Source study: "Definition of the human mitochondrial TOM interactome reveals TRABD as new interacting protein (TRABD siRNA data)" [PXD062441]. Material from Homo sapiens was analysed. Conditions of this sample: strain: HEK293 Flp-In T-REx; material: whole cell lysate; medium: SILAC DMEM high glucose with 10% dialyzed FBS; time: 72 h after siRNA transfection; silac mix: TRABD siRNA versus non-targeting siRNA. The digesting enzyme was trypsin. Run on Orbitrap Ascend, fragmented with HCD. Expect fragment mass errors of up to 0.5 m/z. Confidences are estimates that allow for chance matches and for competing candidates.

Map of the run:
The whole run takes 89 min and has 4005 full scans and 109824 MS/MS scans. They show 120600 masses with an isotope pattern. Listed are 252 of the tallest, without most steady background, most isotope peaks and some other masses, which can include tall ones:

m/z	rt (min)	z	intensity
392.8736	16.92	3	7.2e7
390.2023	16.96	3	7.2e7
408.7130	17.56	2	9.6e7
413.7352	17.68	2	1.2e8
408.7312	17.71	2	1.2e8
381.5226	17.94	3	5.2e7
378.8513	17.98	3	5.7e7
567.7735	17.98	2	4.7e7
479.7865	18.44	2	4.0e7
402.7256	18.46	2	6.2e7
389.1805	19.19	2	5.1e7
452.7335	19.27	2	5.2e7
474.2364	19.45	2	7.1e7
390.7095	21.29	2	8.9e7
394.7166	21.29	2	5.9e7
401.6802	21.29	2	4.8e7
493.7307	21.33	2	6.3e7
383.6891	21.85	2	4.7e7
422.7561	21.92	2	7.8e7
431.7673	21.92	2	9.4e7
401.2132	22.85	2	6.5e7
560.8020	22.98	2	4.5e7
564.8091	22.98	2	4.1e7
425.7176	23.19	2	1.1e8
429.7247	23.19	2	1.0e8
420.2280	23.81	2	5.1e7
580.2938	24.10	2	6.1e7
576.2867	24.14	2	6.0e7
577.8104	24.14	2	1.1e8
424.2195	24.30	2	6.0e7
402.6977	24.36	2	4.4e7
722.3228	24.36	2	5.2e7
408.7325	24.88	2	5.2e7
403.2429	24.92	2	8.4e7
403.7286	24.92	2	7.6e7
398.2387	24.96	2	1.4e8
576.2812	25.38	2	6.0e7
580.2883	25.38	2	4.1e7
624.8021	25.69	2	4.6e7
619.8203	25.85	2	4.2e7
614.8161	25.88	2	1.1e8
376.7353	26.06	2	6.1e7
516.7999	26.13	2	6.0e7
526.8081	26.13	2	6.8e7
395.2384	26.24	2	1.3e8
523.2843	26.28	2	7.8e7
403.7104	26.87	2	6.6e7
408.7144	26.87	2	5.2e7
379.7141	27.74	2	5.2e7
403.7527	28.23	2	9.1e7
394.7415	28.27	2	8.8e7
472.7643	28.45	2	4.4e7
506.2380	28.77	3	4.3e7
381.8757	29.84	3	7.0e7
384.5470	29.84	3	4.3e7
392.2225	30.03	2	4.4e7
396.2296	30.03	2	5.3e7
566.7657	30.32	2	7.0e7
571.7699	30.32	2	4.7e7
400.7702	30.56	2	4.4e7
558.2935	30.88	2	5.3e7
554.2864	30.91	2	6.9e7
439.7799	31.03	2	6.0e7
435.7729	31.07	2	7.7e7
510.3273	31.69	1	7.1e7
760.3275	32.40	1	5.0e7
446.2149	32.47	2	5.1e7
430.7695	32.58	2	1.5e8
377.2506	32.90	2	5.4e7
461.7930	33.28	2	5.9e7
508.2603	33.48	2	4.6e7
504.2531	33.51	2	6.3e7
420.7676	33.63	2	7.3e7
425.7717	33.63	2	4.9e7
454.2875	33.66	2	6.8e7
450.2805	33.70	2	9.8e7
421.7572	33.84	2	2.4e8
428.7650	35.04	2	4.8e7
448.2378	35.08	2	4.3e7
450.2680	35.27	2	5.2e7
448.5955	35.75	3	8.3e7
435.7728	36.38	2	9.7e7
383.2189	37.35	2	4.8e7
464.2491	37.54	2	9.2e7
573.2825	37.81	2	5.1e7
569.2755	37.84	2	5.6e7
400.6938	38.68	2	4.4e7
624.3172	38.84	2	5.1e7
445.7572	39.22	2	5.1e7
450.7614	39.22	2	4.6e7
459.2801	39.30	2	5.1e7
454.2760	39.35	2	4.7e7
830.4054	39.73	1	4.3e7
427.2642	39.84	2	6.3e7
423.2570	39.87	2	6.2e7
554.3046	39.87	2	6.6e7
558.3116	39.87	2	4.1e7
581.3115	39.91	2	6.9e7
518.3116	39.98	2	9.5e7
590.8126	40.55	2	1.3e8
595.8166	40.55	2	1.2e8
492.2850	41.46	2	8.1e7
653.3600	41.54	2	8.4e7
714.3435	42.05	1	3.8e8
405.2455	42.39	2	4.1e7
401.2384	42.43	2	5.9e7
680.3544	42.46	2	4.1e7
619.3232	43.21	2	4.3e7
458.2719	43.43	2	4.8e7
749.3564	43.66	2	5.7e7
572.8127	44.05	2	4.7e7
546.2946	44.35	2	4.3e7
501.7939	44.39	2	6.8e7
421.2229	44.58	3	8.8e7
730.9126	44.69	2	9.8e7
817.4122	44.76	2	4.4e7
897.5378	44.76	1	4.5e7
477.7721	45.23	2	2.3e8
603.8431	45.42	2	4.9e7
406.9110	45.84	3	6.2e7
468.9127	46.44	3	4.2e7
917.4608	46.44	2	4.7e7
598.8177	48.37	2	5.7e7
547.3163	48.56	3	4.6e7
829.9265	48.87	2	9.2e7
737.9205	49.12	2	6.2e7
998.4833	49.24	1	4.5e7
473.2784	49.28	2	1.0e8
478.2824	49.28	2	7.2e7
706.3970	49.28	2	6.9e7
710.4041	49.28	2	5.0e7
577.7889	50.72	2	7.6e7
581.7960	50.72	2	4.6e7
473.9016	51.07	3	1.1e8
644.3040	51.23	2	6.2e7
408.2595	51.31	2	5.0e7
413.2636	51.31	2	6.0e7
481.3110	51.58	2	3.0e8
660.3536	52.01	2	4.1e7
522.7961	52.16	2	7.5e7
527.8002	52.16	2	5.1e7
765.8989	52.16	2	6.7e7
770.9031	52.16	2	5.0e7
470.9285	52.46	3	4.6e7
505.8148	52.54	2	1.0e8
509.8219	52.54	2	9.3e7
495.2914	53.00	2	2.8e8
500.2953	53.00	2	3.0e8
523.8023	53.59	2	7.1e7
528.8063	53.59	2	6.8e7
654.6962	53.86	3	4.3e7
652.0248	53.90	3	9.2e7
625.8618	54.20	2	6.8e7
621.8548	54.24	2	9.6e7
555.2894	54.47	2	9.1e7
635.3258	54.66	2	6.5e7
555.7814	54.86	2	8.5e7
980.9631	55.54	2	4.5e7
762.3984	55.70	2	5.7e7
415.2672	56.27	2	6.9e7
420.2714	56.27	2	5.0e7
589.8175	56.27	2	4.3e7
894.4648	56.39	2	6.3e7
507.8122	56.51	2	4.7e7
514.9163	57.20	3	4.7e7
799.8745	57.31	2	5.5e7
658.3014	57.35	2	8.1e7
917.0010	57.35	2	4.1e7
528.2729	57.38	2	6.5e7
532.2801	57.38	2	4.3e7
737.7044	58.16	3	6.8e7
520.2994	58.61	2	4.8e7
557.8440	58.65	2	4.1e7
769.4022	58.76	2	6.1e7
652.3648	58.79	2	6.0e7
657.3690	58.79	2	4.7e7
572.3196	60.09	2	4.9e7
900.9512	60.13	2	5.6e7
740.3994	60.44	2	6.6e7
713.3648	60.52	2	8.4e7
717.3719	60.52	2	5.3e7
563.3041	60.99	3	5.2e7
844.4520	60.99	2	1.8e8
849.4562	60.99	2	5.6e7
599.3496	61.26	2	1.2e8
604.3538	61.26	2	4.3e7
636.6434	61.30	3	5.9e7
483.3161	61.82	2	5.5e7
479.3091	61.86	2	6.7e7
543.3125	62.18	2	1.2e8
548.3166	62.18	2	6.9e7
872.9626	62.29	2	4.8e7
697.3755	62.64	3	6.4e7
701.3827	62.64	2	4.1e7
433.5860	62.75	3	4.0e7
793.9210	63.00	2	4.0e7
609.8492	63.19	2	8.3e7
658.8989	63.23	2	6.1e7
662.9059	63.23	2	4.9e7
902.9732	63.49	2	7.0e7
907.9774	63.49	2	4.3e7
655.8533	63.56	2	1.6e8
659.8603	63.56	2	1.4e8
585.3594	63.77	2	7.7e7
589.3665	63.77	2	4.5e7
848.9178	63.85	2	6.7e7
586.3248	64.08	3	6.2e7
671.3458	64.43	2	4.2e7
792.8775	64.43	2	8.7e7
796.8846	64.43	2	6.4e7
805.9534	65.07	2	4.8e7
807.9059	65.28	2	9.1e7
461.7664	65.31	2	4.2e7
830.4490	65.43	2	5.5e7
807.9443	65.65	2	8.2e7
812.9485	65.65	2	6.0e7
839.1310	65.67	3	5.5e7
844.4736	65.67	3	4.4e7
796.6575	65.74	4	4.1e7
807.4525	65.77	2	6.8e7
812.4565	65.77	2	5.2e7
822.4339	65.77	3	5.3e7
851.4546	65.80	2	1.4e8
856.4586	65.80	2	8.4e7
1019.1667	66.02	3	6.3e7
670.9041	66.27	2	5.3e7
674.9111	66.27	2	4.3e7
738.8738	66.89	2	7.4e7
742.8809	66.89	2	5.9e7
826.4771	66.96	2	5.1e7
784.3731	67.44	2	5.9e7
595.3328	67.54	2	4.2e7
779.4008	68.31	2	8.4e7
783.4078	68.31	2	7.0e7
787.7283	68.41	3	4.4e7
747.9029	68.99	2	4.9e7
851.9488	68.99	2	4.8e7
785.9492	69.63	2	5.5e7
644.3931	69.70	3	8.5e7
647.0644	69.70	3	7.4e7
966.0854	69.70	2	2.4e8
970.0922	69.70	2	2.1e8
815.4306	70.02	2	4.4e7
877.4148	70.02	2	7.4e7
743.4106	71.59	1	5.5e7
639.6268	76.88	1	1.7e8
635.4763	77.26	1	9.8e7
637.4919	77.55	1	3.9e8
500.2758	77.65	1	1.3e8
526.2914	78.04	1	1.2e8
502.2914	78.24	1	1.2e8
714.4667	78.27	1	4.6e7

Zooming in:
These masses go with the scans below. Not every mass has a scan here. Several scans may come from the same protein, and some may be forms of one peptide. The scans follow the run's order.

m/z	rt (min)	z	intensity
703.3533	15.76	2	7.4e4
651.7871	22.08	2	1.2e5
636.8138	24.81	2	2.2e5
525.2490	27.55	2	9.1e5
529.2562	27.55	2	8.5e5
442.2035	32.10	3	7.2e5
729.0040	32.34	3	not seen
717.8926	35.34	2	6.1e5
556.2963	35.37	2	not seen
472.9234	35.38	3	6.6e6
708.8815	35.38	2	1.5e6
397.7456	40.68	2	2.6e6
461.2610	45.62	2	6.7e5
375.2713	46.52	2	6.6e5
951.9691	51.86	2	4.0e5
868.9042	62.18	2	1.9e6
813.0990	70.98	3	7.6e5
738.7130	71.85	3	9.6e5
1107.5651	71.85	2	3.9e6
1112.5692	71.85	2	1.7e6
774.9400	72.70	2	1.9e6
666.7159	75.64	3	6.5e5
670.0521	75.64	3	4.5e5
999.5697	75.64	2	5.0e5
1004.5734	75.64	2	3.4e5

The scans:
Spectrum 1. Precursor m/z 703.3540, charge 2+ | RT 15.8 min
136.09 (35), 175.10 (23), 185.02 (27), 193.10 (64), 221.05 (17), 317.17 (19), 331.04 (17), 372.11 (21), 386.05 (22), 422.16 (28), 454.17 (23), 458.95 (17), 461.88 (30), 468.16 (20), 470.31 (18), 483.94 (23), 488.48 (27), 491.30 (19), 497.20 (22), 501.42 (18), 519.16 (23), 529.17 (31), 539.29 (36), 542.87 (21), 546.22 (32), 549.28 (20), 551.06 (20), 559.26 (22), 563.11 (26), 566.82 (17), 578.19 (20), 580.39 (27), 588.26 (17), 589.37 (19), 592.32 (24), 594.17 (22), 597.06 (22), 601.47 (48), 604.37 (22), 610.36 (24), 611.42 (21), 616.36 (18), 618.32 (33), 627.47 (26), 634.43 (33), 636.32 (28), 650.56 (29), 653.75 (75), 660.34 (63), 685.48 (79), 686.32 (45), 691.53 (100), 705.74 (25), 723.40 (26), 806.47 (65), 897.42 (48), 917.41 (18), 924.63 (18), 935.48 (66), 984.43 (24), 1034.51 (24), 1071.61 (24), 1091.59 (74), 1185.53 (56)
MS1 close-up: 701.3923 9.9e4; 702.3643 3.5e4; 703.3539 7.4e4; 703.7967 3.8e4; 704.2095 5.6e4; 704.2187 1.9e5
Proposed peptide: VSQGVEDGPDTK[Label:13C(6)15N(2)]R[Label:13C(6)15N(4)], probability 99%
Marked peaks: 691.53 (y6), 653.75 (y12 2+), 1091.59 (y10), 935.48 (y8), 806.47 (y7), 634.43 (y5), 546.22 (y10 2+), 185.02 (y1), 1034.51 (y9), 984.43 (b10), 610.36 (y11 2+), 454.17 (b5-NH3), 372.11 (b4), 616.36 (y5-H2O)

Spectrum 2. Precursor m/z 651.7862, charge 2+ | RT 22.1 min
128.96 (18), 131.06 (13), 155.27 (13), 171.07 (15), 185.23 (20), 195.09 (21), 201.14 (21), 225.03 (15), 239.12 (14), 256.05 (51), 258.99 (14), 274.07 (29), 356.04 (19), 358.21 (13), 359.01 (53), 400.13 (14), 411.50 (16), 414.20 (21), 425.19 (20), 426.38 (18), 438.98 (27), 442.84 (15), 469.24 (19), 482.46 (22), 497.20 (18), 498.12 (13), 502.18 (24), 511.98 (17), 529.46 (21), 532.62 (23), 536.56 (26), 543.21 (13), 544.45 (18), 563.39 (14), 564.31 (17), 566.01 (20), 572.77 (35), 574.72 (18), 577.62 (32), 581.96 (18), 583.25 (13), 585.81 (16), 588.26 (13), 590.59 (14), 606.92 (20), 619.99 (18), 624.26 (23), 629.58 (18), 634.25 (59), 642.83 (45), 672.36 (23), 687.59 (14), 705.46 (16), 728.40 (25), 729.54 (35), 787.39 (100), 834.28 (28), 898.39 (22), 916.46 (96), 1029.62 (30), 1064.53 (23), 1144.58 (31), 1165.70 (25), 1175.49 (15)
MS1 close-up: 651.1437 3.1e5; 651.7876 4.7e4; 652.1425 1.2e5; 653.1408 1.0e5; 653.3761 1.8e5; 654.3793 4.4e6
Proposed peptide: ASDLEDEESAAR[Label:13C(6)15N(4)], probability 99%
Marked peaks: 787.39 (y7), 916.46 (y8), 256.05 (b3-H2O or y2), 642.83 (precursor-H2O 2+), 572.77 (y10 2+), 1144.58 (y10), 1029.62 (y9), 274.07 (b3), 672.36 (y6), 898.39 (y8-H2O), 414.20 (y4), 185.23 (y1), 543.21 (y5), 131.06 (a2)

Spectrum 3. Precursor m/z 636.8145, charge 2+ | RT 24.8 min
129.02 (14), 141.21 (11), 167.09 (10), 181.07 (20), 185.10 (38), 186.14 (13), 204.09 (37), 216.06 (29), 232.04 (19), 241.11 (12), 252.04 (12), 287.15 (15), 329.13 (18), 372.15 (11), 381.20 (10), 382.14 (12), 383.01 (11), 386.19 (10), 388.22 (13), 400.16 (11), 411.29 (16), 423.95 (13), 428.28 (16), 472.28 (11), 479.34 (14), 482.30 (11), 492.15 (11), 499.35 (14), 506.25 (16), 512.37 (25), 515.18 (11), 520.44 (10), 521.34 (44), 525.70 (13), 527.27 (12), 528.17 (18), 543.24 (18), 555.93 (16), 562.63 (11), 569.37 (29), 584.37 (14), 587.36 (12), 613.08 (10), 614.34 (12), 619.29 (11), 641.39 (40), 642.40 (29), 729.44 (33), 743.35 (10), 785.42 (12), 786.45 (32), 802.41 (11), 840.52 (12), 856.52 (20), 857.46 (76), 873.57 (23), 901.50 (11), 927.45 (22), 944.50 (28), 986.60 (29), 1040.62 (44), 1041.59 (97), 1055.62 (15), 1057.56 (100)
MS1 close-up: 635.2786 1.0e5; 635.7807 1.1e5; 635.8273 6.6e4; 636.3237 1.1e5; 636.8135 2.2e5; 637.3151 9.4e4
Proposed peptide: SQAEQC[Carbamidomethyl]GTLIR[Label:13C(6)15N(4)], probability 99%
Marked peaks: 1057.56 (y9), 857.46 (y7), 185.10 (y1), 729.44 (y6), 216.06 (b2), 986.60 (y8), 569.37 (y5), 512.37 (y4), 411.29 (y3), 287.15 (b3), 388.22 (a4), 527.27 (b5-NH3), 743.35 (b7-H2O), 167.09 (y1-H2O)

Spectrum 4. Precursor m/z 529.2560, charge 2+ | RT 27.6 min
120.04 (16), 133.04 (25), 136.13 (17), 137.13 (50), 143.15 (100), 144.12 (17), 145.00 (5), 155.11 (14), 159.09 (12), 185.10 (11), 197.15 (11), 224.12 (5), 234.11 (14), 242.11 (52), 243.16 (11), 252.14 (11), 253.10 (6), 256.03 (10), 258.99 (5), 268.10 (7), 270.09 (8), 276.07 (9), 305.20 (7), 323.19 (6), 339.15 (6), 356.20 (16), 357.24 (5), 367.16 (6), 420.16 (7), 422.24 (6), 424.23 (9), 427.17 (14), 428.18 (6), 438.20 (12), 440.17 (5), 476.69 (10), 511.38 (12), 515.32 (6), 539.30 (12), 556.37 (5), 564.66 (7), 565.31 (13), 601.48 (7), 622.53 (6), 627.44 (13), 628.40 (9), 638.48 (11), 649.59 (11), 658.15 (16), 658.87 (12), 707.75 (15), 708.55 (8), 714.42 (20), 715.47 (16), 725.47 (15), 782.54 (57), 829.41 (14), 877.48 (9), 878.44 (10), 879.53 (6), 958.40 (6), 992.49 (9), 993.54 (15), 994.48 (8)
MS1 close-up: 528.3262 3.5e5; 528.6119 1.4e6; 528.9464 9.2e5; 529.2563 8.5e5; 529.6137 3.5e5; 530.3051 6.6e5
Proposed peptide: DC[Carbamidomethyl]GSVDGVIK[Label:13C(6)15N(2)], probability 99%
Marked peaks: 782.54 (y8), 137.13 (y1-H2O), 725.47 (y7), 155.11 (y1), 539.30 (y5), 638.48 (y6), 276.07 (b2), 424.23 (y4), 270.09 (y5 2+), 305.20 (a3), 268.10 (y2), 420.16 (b4), 367.16 (y3)

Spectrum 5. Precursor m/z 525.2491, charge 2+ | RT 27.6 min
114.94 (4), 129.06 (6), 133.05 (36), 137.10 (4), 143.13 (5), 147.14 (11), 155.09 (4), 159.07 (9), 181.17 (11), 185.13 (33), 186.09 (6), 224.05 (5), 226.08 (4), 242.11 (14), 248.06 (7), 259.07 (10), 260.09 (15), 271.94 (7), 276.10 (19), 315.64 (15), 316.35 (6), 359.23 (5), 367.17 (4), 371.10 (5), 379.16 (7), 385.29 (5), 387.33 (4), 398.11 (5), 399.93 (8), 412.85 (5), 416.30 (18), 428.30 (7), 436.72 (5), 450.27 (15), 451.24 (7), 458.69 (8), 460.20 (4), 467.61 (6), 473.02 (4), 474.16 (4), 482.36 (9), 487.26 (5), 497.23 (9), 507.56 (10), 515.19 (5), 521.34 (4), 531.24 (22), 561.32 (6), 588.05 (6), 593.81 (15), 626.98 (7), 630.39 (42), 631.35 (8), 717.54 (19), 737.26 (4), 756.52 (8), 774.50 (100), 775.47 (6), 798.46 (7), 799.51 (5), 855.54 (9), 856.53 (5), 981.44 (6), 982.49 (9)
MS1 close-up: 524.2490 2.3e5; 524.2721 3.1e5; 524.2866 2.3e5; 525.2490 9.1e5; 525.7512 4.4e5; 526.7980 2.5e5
Compared with scan 4, this peptide measures about 8.01 Da lighter. Shared peaks include that scan's b2. Moved by the same mass: scan 4's y1 to 147.14, y2 to 260.09, y4 to 416.30, y5 to 531.24, y6 to 630.39.
Proposed peptide: DC[Carbamidomethyl]GSVDGVIK, probability 99%
Marked peaks: 774.50 (y8), 630.39 (y6), 531.24 (y5), 717.54 (y7), 276.10 (b2), 416.30 (y4), 315.64 (y6 2+), 260.09 (y2), 242.11 (y2-H2O), 147.14 (y1), 259.07 (b2-NH3), 756.52 (y8-H2O), 631.35 (y6 iso1), 248.06 (a2), 775.47 (y8 iso1), 129.06 (y1-H2O)

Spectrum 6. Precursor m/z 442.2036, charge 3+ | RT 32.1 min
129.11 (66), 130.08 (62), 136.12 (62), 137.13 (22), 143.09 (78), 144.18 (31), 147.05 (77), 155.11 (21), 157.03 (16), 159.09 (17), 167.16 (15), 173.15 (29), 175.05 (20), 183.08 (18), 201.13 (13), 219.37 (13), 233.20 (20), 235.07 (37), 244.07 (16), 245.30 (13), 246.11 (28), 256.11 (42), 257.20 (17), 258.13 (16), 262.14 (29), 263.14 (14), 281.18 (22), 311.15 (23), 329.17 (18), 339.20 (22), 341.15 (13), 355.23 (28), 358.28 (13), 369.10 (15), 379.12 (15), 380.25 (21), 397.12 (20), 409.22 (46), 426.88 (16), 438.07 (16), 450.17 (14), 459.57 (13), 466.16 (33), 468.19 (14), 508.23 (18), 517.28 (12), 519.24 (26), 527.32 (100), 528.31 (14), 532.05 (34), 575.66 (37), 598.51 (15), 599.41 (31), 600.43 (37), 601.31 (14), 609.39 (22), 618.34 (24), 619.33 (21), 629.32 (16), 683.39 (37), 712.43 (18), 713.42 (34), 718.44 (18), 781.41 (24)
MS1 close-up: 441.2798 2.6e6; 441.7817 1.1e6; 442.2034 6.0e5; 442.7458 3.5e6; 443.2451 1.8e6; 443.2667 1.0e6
Proposed peptide: SSSYSGSGSSR[Label:13C(6)15N(4)]SR[Label:13C(6)15N(4)], probability 98%
Marked peaks: 527.32 (b11 2+), 147.05 (a2), 136.12 (imm(Y)), 575.66 (y11 2+), 532.05 (y10 2+), 713.42 (b8), 262.14 (b3), 175.05 (b2), 508.23 (y4-NH3), 157.03 (b2-H2O), 244.07 (b3-H2O), 167.16 (y1-H2O)

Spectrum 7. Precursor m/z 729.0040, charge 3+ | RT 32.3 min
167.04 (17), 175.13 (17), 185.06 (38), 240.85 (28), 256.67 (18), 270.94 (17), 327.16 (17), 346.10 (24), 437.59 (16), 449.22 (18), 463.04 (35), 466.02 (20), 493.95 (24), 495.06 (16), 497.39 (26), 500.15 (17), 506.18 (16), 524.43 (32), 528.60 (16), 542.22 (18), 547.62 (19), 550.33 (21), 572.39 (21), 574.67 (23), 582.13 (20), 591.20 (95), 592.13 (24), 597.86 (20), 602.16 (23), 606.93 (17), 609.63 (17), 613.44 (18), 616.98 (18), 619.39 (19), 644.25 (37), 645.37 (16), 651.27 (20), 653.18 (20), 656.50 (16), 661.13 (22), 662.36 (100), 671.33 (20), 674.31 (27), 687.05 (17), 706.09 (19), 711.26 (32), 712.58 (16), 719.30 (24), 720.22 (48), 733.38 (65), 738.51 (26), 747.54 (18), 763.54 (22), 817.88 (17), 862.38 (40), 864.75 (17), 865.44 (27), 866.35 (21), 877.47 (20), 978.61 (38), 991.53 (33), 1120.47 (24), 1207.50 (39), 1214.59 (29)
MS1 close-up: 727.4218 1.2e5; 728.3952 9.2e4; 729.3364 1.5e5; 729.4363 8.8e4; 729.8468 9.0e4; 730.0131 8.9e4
Proposed peptide: VEK[Label:13C(6)15N(2)]EEAGGGISEEEAAQYDR[Label:13C(6)15N(4)], probability 99%
Marked peaks: 662.36 (y5 or b13 2+), 591.20 (y4), 733.38 (y6), 862.38 (y7), 1207.50 (y10), 185.06 (y1), 978.61 (b10), 463.04 (y3), 991.53 (y8), 524.43 (b11-H2O 2+), 865.44 (b9), 592.13 (y4 iso1), 1120.47 (y9), 661.13 (y11 2+), 597.86 (b12 2+), 653.18 (y18 3+ or b13-H2O 2+), 167.04 (y1-H2O)

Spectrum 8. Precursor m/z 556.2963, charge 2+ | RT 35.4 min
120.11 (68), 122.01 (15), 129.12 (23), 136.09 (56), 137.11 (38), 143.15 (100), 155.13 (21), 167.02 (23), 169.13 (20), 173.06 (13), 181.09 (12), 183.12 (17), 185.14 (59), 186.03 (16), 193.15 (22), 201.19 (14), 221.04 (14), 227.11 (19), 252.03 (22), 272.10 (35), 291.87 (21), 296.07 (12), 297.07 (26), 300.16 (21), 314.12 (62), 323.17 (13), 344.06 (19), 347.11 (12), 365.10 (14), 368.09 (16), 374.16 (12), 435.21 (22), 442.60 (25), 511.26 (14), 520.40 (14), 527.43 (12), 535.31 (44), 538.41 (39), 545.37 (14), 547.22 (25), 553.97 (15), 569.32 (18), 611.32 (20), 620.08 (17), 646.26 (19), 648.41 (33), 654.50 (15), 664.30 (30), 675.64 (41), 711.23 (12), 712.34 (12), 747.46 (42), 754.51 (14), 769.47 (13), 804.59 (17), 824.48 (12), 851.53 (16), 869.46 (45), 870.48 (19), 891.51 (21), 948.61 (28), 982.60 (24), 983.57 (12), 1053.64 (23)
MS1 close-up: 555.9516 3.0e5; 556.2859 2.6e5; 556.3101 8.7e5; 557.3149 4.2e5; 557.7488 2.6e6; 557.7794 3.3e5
Proposed peptide: YGSGVLPDAPK[Label:13C(6)15N(2)], probability 99%
Marked peaks: 535.31 (y5), 747.46 (y7), 648.41 (y6), 948.61 (y10), 547.22 (precursor-H2O 2+), 193.15 (a2), 891.51 (y9), 155.13 (y1), 804.59 (y8), 365.10 (b4), 221.04 (b2), 323.17 (y3), 347.11 (b4-H2O)

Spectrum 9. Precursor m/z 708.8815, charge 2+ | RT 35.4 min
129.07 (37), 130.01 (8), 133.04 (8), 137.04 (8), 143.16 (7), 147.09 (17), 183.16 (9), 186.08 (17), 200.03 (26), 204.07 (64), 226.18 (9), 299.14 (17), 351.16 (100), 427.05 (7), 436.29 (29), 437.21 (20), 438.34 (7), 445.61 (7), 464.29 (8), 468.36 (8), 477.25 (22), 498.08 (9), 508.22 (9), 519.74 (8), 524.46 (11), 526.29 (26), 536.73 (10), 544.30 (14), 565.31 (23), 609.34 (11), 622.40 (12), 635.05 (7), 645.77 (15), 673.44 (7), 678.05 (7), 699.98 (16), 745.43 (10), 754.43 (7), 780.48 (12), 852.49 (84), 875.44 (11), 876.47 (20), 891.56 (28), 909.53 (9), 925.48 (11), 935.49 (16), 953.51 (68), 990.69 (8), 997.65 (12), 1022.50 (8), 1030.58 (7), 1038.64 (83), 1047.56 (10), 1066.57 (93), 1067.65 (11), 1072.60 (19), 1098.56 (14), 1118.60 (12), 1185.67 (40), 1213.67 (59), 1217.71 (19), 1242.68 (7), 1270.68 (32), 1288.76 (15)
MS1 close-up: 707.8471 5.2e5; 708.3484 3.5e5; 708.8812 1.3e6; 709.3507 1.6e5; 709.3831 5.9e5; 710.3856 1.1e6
Proposed peptide: AQVARPGGDTIFGK, probability 99%
Marked peaks: 351.16 (y3), 1066.57 (b11), 852.49 (b9), 953.51 (b10), 204.07 (y2), 1213.67 (b12), 1185.67 (a12), 129.07 (y1-H2O), 1270.68 (b13), 891.56 (y9), 526.29 (b5), 200.03 (b2), 565.31 (y5), 477.25 (b10 2+), 1217.71 (y12), 147.09 (y1), 299.14 (b3), 186.08 (y2-H2O), 699.98 (precursor-H2O 2+), 935.49 (b10-H2O), 1118.60 (y11), 524.46 (y10 2+), 925.48 (a10), 609.34 (y12 2+), 1067.65 (b11 iso1), 1047.56 (y10), 183.16 (b2-NH3), 508.22 (b5-H2O), 464.29 (y4), 1242.68 (a13), 673.44 (y13 2+), 1030.58 (y10-NH3)

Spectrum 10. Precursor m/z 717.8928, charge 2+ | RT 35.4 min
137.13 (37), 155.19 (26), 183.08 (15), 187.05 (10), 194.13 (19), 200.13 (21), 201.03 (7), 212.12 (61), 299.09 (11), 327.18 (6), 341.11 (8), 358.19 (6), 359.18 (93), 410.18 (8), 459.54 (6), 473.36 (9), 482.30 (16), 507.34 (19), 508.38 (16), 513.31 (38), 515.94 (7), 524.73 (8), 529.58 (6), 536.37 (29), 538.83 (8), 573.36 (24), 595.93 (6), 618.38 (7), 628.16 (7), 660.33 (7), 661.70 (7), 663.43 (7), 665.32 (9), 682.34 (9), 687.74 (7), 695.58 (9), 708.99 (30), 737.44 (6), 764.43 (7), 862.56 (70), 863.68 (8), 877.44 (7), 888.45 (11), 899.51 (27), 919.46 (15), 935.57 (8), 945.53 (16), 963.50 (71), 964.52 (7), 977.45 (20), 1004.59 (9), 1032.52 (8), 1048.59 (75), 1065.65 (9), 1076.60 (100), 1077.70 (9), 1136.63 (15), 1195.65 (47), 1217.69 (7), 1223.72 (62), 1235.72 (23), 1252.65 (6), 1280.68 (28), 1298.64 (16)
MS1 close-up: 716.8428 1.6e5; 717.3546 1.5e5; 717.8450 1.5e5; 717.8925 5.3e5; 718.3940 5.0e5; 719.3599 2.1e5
Against scan 9, this peptide measures about 18.02 Da heavier. Shared peaks include that scan's b2 and b3. Shifted by that mass, divided by the ion's charge: that scan's y10 to 1065.65, y11 to 1136.63, y12 to 1235.72, y12 2+ to 618.38, y13 2+ to 682.34.
Proposed peptide: AQVAR[Label:13C(6)15N(4)]PGGDTIFGK[Label:13C(6)15N(2)], probability 99%
Marked peaks: 1076.60 (b11), 359.18 (y3), 1048.59 (y10-NH3 or a11), 963.50 (b10), 862.56 (b9), 1223.72 (b12), 212.12 (y2), 137.13 (y1-H2O), 708.99 (precursor-H2O 2+), 536.37 (b5), 1280.68 (b13), 899.51 (y9), 155.19 (y1), 573.36 (y5), 1235.72 (y12), 200.13 (b2), 194.13 (y2-H2O), 482.30 (b10 2+), 945.53 (b10-H2O), 183.08 (b2-NH3), 1136.63 (y11), 299.09 (b3), 682.34 (y13 2+), 1065.65 (y10), 1077.70 (b11 iso1), 935.57 (a10), 538.83 (b11 2+), 863.68 (b9 iso1), 1217.69 (y12-H2O), 618.38 (y12 2+), 964.52 (b10 iso1), 1252.65 (a13)

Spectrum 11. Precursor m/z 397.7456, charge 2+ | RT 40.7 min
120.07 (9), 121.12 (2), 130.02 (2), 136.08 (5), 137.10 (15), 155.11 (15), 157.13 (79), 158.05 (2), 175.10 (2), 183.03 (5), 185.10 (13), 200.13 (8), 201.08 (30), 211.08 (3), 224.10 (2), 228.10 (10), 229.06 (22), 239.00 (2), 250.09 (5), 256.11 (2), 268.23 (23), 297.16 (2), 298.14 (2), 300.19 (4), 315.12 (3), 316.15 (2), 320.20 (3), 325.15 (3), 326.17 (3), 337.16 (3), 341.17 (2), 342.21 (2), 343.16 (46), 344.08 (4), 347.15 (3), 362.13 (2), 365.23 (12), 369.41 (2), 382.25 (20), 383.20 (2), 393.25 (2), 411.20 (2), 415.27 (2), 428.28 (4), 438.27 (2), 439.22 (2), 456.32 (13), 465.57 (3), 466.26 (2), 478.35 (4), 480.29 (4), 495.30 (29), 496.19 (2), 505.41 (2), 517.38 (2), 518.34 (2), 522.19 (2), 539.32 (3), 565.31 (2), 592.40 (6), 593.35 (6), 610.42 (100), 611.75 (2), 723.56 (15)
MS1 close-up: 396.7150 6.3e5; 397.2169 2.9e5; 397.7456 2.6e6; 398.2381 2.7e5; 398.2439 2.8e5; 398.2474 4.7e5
Proposed peptide: ALDLNLK[Label:13C(6)15N(2)], probability 95%; or ALDINIK[Label:13C(6)15N(2)], probability 5%
The sequence fits with Ile and with Leu.
Marked peaks (first sequence): 610.42 (y5), 157.13 (a2), 495.30 (y4), 268.23 (y2), 382.25 (y3), 723.56 (y6), 155.11 (y1), 137.10 (y1-H2O), 185.10 (b2), 365.23 (y3-NH3), 592.40 (y5-H2O), 300.19 (b3), 478.35 (y4-NH3), 383.20 (y3 iso1), 496.19 (y4 iso1)

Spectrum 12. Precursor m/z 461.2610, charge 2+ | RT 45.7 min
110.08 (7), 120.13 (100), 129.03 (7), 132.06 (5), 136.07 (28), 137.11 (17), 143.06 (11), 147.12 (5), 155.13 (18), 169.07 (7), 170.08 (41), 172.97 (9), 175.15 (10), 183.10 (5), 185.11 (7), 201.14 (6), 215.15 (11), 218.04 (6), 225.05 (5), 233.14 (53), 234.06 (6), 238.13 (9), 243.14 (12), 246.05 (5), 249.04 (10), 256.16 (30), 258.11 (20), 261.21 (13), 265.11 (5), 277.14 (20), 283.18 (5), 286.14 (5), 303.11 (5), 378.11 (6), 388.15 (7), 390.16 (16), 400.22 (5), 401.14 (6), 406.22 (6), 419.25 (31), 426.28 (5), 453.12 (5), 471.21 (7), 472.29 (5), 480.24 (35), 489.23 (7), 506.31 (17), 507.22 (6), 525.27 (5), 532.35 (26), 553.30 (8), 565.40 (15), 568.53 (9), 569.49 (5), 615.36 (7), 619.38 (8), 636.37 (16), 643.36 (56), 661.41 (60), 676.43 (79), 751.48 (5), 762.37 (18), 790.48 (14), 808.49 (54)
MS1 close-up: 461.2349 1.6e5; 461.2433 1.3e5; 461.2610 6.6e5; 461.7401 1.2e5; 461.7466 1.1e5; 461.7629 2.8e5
Proposed peptide: LFELYTK[Label:13C(6)15N(2)], probability 99%
Marked peaks: 120.13 (imm(F)), 661.41 (y5), 808.49 (y6), 233.14 (a2), 419.25 (y3), 256.16 (y2), 136.07 (imm(Y)), 532.35 (y4), 155.13 (y1), 390.16 (b3), 790.48 (y6-H2O), 261.21 (b2), 243.14 (b2-H2O), 238.13 (y2-H2O)

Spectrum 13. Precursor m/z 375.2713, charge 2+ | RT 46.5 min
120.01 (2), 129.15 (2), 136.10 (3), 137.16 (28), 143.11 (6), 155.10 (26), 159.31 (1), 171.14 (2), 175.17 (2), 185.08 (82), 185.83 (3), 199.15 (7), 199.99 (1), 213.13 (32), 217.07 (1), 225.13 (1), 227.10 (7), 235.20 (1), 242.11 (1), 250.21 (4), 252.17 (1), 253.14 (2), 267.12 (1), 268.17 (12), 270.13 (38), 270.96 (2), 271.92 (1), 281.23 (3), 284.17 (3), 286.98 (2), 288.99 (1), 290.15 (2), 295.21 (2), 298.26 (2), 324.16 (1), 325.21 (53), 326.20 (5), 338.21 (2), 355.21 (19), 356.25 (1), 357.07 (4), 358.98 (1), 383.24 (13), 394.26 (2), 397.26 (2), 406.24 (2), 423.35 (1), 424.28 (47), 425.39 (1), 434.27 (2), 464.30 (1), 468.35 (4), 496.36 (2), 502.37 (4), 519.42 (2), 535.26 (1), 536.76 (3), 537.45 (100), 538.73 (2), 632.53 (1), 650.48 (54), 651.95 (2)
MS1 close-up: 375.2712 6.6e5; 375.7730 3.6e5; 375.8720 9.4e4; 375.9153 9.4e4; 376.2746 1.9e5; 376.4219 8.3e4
Proposed peptide: VLLVGLK[Label:13C(6)15N(2)], probability 99%
Marked peaks: 537.45 (y5), 185.08 (a2), 650.48 (y6), 325.21 (y3), 424.28 (y4), 213.13 (b2), 137.16 (y1-H2O), 155.10 (y1), 268.17 (y2), 250.21 (y2-H2O), 397.26 (a4)

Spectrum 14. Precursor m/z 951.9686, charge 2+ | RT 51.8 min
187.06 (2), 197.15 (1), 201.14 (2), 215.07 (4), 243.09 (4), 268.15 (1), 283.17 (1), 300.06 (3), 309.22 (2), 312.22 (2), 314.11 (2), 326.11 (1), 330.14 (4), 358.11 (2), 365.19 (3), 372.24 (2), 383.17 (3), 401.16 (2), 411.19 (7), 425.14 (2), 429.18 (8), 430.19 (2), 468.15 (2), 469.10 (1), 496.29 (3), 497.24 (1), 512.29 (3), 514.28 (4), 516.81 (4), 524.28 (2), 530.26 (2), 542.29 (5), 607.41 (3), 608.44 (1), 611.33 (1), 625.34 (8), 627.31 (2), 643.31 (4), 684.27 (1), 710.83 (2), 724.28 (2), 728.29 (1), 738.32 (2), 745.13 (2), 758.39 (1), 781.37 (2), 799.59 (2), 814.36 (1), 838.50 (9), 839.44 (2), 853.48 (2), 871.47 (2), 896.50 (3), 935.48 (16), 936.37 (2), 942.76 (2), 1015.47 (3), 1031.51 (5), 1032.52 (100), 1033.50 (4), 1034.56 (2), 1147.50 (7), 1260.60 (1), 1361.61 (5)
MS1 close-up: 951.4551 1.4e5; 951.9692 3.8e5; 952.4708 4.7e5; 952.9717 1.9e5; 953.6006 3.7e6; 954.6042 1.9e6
Proposed peptide: ELADITLDPPPNC[Carbamidomethyl]SAGPK[Label:13C(6)15N(2)], probability 99%
Marked peaks: 1032.52 (y10), 935.48 (y9), 838.50 (y8), 429.18 (b4), 625.34 (b6-H2O), 1147.50 (y11), 411.19 (b4-H2O), 1361.61 (y13), 542.29 (b5), 516.81 (y10 2+), 1033.50 (y10 iso1), 514.28 (a5), 215.07 (a2), 643.31 (b6), 243.09 (b2), 1015.47 (y10-NH3), 627.31 (y6), 871.47 (b8), 724.28 (y7-NH3), 430.19 (b4 iso1), 839.44 (y8 iso1), 936.37 (y9 iso1), 309.22 (y3)

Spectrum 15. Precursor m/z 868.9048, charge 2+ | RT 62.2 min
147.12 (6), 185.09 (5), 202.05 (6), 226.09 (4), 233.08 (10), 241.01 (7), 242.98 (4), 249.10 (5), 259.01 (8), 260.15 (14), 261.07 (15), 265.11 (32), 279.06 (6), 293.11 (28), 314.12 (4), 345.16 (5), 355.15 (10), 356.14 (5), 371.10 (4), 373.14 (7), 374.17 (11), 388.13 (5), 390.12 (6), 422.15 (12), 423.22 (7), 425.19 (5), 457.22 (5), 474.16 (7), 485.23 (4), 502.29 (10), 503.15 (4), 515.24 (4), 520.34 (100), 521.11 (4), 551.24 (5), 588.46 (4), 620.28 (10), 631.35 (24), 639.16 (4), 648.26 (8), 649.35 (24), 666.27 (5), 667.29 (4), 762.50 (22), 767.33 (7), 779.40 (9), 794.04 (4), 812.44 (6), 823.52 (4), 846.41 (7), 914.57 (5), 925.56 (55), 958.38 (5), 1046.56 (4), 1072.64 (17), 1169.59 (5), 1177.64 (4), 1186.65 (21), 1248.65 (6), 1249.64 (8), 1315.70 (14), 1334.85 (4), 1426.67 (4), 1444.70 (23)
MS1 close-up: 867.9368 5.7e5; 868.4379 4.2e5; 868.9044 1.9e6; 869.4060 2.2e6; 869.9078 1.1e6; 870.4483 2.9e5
Proposed peptide: YEEENFYLEPYLK, probability 99%
Marked peaks: 520.34 (y4), 925.56 (y7), 265.11 (a2), 293.11 (b2), 631.35 (y5-H2O), 649.35 (y5), 1444.70 (y11), 762.50 (y6), 1186.65 (y9), 1072.64 (y8), 1315.70 (y10), 260.15 (y2), 422.15 (b3), 502.29 (y4-H2O), 648.26 (b5-NH3), 147.12 (y1), 812.44 (b6), 958.38 (b7-NH3), 551.24 (b4), 1169.59 (y9-NH3), 503.15 (y4-H2O iso1), 1426.67 (y11-H2O)

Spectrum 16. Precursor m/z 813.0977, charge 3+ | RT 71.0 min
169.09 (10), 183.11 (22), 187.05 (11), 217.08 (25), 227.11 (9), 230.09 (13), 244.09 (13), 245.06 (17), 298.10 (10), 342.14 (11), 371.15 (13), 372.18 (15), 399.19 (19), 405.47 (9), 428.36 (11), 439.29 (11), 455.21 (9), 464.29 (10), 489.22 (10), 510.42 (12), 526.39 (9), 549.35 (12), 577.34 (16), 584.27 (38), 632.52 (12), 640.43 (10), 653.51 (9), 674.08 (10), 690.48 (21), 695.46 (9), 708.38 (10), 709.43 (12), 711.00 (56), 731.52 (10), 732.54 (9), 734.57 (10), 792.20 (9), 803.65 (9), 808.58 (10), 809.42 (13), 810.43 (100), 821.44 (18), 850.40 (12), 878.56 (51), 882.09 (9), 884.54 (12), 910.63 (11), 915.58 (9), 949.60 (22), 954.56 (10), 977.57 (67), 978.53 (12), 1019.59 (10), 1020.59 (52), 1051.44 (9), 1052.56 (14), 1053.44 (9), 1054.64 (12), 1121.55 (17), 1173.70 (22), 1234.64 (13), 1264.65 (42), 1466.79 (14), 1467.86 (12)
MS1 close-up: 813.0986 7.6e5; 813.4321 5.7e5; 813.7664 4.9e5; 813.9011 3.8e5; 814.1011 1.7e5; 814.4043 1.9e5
Proposed peptide: AVVHGILMGVPVPFPIPEPDGC[Carbamidomethyl]K[Label:13C(6)15N(2)], probability 99%
Marked peaks: 810.43 (y7), 977.57 (b10), 1020.59 (y9), 878.56 (b9), 1264.65 (y11), 584.27 (y5), 1173.70 (b12), 949.60 (a10), 690.48 (b7), 821.44 (b8), 577.34 (b6), 372.18 (y3), 244.09 (y4 2+), 709.43 (b14 2+), 978.53 (b10 iso1), 549.35 (a6), 464.29 (b5), 489.22 (b10 2+)

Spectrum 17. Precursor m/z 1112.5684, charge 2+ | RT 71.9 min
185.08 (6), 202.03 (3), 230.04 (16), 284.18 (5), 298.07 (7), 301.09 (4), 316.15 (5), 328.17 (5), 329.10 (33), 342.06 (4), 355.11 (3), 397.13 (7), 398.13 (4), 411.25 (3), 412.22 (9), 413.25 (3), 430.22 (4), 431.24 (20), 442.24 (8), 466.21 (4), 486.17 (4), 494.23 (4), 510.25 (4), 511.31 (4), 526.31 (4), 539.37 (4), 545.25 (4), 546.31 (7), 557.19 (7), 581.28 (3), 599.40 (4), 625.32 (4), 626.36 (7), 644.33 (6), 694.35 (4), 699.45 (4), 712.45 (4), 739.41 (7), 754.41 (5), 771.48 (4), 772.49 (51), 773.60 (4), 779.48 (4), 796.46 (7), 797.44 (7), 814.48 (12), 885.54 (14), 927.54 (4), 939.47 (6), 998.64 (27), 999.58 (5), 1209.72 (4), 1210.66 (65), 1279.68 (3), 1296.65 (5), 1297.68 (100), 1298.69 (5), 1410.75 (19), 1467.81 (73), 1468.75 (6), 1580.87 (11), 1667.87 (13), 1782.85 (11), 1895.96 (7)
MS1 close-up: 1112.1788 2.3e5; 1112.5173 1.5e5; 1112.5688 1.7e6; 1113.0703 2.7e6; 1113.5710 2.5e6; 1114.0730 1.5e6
Proposed peptide: NDVLDSLGISPDLLPEDFVR[Label:13C(6)15N(4)], probability 99%
Marked peaks: 1297.68 (y11), 1467.81 (y13), 1210.66 (y10), 772.49 (y6), 329.10 (b3), 998.64 (y8), 431.24 (y3), 1410.75 (y12), 230.04 (b2), 885.54 (y7), 1667.87 (y15), 814.48 (b8), 1580.87 (y14), 1782.85 (y16), 442.24 (b4), 626.36 (b6-H2O), 1895.96 (y17), 546.31 (y4), 797.44 (b8-NH3), 796.46 (b8-H2O), 557.19 (b5), 739.41 (b7-H2O), 644.33 (b6), 185.08 (y1), 939.47 (y17-H2O 2+), 1468.75 (y13 iso1), 754.41 (y6-H2O), 1298.69 (y11 iso1), 999.58 (y8 iso1), 284.18 (y2), 1209.72 (b12-NH3), 927.54 (b9), 539.37 (b5-H2O), 773.60 (y6 iso1), 301.09 (a3), 202.03 (a2), 1279.68 (y11-H2O)

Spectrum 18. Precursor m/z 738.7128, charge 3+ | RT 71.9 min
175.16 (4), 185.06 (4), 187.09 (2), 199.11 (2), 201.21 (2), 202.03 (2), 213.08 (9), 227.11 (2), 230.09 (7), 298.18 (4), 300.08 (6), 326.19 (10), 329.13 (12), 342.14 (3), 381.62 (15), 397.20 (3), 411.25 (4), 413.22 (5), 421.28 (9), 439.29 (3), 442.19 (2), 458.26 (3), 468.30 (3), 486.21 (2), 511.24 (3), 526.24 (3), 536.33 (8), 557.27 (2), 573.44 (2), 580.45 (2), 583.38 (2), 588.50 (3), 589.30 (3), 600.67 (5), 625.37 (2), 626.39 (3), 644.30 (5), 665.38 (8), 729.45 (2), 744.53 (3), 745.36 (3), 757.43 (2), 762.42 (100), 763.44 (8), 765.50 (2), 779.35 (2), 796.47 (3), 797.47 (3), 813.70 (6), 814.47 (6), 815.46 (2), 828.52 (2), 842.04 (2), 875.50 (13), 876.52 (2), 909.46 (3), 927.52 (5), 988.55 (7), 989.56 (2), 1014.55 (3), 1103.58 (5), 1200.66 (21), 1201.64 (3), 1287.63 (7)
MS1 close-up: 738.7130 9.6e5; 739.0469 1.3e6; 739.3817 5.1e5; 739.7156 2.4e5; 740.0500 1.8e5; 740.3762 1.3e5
Compared with scan 17, this peptide measures about 10.01 Da lighter. Recurring here: that scan's b2, b3, b4, b5, b6, b8 and b9. Moved by the same mass: scan 17's y1 to 175.16, y3 to 421.28, y4 to 536.33, y6 to 762.42, y7 to 875.50.
Proposed peptide: NDVLDSLGISPDLLPEDFVR, probability 99%
Marked peaks: 762.42 (y6), 1200.66 (y10), 381.62 (y6 2+), 875.50 (y7), 329.13 (b3), 421.28 (y3), 213.08 (b2-NH3), 763.44 (y6 iso1), 665.38 (y5), 536.33 (y4), 1287.63 (y11), 988.55 (y8), 230.09 (b2), 814.47 (b8), 1103.58 (y9), 644.30 (b6), 927.52 (b9), 175.16 (y1), 797.47 (b8-NH3), 1014.55 (b10), 909.46 (b9-H2O), 1201.64 (y10 iso1), 796.47 (b8-H2O), 626.39 (b6-H2O), 442.19 (b4), 557.27 (b5), 989.56 (y8 iso1), 876.52 (y7 iso1), 815.46 (b8 iso1), 757.43 (b7)

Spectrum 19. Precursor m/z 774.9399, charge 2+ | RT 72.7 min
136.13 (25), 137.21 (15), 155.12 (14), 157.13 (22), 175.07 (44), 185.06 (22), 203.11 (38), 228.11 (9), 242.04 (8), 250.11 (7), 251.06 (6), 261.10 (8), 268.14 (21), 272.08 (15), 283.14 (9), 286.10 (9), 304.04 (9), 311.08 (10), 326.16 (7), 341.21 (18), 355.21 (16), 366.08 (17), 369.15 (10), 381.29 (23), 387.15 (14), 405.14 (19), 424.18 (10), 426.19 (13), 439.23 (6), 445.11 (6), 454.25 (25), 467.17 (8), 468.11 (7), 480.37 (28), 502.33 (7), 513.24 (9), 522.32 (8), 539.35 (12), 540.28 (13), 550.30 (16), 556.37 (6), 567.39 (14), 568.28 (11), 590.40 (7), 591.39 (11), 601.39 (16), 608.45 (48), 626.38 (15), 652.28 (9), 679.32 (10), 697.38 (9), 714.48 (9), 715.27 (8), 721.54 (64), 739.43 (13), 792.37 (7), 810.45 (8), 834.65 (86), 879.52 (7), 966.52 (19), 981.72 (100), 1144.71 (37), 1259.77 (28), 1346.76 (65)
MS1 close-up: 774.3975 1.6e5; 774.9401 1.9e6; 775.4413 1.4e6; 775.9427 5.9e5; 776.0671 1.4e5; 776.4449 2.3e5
Proposed peptide: TTSDYFLLQVLLK[Label:13C(6)15N(2)], probability 99%
Marked peaks: 981.72 (y8), 834.65 (y7), 1346.76 (y11), 721.54 (y6), 608.45 (y5), 175.07 (a2), 203.11 (b2), 1144.71 (y9), 480.37 (y4), 1259.77 (y10), 136.13 (imm(Y)), 381.29 (y3), 185.06 (b2-H2O), 268.14 (y2), 405.14 (b4), 550.30 (b5-H2O), 272.08 (b3-H2O), 155.12 (y1), 387.15 (b4-H2O), 540.28 (a5), 591.39 (y5-NH3), 697.38 (b6-H2O), 810.45 (b7-H2O), 590.40 (y5-H2O), 250.11 (y2-H2O)

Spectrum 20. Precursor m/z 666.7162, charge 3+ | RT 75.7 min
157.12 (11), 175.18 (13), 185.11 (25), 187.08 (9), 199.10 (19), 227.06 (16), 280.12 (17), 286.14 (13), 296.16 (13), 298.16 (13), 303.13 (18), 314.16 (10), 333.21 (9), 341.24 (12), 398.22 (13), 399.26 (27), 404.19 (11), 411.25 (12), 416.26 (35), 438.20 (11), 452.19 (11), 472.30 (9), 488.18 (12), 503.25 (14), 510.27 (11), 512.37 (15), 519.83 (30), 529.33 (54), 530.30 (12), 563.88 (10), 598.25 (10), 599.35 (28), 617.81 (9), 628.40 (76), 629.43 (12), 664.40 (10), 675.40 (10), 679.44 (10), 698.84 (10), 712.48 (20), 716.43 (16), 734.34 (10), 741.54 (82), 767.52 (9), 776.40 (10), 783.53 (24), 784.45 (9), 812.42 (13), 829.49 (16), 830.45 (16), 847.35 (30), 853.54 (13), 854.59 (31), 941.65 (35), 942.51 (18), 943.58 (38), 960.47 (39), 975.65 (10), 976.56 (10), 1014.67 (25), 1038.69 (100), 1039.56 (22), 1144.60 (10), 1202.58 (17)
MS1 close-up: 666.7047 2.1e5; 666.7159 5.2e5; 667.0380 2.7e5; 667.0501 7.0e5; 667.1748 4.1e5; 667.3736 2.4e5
Proposed peptide: FGAQNESLLPSILVLLQR, probability 99%
Marked peaks: 1038.69 (y9), 741.54 (y6), 628.40 (y5), 529.33 (y4), 960.47 (b9), 941.65 (y8), 416.26 (y3), 854.59 (y7), 519.83 (y9 2+), 847.35 (b8), 399.26 (y3-NH3), 942.51 (y8 iso1), 303.13 (y2), 398.22 (y3-H2O), 286.14 (y2-NH3), 175.18 (y1), 530.30 (y4 iso1), 157.12 (y1-H2O), 404.19 (b4), 563.88 (b11-H2O 2+), 734.34 (b7), 1144.60 (b11), 187.08 (b2-H2O)

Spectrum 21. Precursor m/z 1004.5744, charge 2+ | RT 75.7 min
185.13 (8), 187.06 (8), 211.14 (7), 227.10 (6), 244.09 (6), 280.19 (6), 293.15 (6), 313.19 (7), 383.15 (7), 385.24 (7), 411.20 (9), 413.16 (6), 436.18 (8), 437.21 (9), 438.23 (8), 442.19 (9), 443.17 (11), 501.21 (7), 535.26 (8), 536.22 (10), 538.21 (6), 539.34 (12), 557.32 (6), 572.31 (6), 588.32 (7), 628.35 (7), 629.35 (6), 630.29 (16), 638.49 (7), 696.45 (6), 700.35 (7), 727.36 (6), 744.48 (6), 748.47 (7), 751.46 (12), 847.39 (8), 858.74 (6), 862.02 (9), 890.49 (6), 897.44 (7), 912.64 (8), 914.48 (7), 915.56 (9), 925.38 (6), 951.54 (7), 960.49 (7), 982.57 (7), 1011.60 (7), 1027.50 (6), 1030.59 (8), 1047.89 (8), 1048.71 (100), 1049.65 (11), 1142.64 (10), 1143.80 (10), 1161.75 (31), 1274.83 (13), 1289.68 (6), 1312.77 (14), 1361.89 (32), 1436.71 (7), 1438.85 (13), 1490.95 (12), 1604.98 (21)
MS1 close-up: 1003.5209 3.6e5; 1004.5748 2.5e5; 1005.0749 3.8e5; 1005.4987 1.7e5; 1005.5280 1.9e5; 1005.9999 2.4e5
Relative to scan 20, this peptide measures about 10.01 Da heavier. Recurring here: that scan's b8 and b9. Moved by the same mass: scan 20's y1 to 185.13, y2 to 313.19, y4 to 539.34, y5 to 638.49, y6 to 751.46.
Proposed peptide: FGAQNESLLPSILVLLQR[Label:13C(6)15N(4)], probability 99%
Marked peaks: 1048.71 (y9), 1361.89 (y12), 1161.75 (y10), 1604.98 (y14), 630.29 (b6-NH3), 1274.83 (y11), 751.46 (y6), 1490.95 (y13), 539.34 (y4), 1049.65 (y9 iso1), 1143.80 (y10-H2O), 185.13 (y1), 1030.59 (y9-H2O), 847.39 (b8), 187.06 (b2-H2O), 951.54 (y8), 501.21 (b5-NH3), 313.19 (y2), 638.49 (y5), 960.49 (b9)

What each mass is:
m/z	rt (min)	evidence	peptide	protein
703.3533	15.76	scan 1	VSQGVEDGPDTK[Label:13C(6)15N(2)]R[Label:13C(6)15N(4)]	SAE1
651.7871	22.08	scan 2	ASDLEDEESAAR[Label:13C(6)15N(4)]	ZC3H18
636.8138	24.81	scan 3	SQAEQC[Carbamidomethyl]GTLIR[Label:13C(6)15N(4)]	MED24
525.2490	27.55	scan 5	DC[Carbamidomethyl]GSVDGVIK	NPC2
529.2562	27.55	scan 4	DC[Carbamidomethyl]GSVDGVIK[Label:13C(6)15N(2)]	NPC2
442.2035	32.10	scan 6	SSSYSGSGSSR[Label:13C(6)15N(4)]SR[Label:13C(6)15N(4)]	ZC3H18
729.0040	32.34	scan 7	VEK[Label:13C(6)15N(2)]EEAGGGISEEEAAQYDR[Label:13C(6)15N(4)]	SAE1
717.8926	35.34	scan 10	AQVAR[Label:13C(6)15N(4)]PGGDTIFGK[Label:13C(6)15N(2)]	HINT1
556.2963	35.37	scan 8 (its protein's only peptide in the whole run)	YGSGVLPDAPK[Label:13C(6)15N(2)]	RTF1 (rests on one peptide)
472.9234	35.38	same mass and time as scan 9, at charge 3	AQVARPGGDTIFGK	HINT1
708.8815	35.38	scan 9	AQVARPGGDTIFGK	HINT1
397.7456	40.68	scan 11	ALDLNLK[Label:13C(6)15N(2)]	UQCRB (or a close relative)
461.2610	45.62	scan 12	LFELYTK[Label:13C(6)15N(2)]	UBR7
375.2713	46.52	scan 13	VLLVGLK[Label:13C(6)15N(2)]	SAE1
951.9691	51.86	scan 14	ELADITLDPPPNC[Carbamidomethyl]SAGPK[Label:13C(6)15N(2)]	UBE2E1
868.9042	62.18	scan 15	YEEENFYLEPYLK	UQCRB
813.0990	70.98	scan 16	AVVHGILMGVPVPFPIPEPDGC[Carbamidomethyl]K[Label:13C(6)15N(2)]	NPC2
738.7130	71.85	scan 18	NDVLDSLGISPDLLPEDFVR	SAE1
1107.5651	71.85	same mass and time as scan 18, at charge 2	NDVLDSLGISPDLLPEDFVR	SAE1
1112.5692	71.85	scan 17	NDVLDSLGISPDLLPEDFVR[Label:13C(6)15N(4)]	SAE1
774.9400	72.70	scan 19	TTSDYFLLQVLLK[Label:13C(6)15N(2)]	SAE1
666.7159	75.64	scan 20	FGAQNESLLPSILVLLQR	COPG2
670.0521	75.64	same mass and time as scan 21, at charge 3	FGAQNESLLPSILVLLQR[Label:13C(6)15N(4)]	COPG2
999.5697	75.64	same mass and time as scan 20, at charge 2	FGAQNESLLPSILVLLQR	COPG2
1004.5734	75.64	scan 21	FGAQNESLLPSILVLLQR[Label:13C(6)15N(4)]	COPG2

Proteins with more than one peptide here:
- Scans 1, 7, 13, 17, 18 and 19: 5 peptides of SUMO-activating enzyme subunit 1 (SAE1, Q9UBE0). These scans cover residues 2-21, 39-45, 184-196, 236-248 and 274-293 of its 346 residues.
- Scans 2 and 6: 2 peptides of Zinc finger CCCH domain-containing protein 18 (ZC3H18, Q86VM9). These scans cover residues 45-56 and 561-573 of its 953 residues.
- Scans 4, 5 and 16: 2 peptides of NPC intracellular cholesterol transporter 2 (NPC2, P61916). These scans cover residues 26-35 and 72-94 of its 151 residues.
- Scans 11 and 15: 2 peptides of Cytochrome b-c1 complex subunit 7 (UQCRB, P14927). These scans cover residues 66-72 and 84-96 of its 111 residues. 1 of the peptides could also come from a close relative.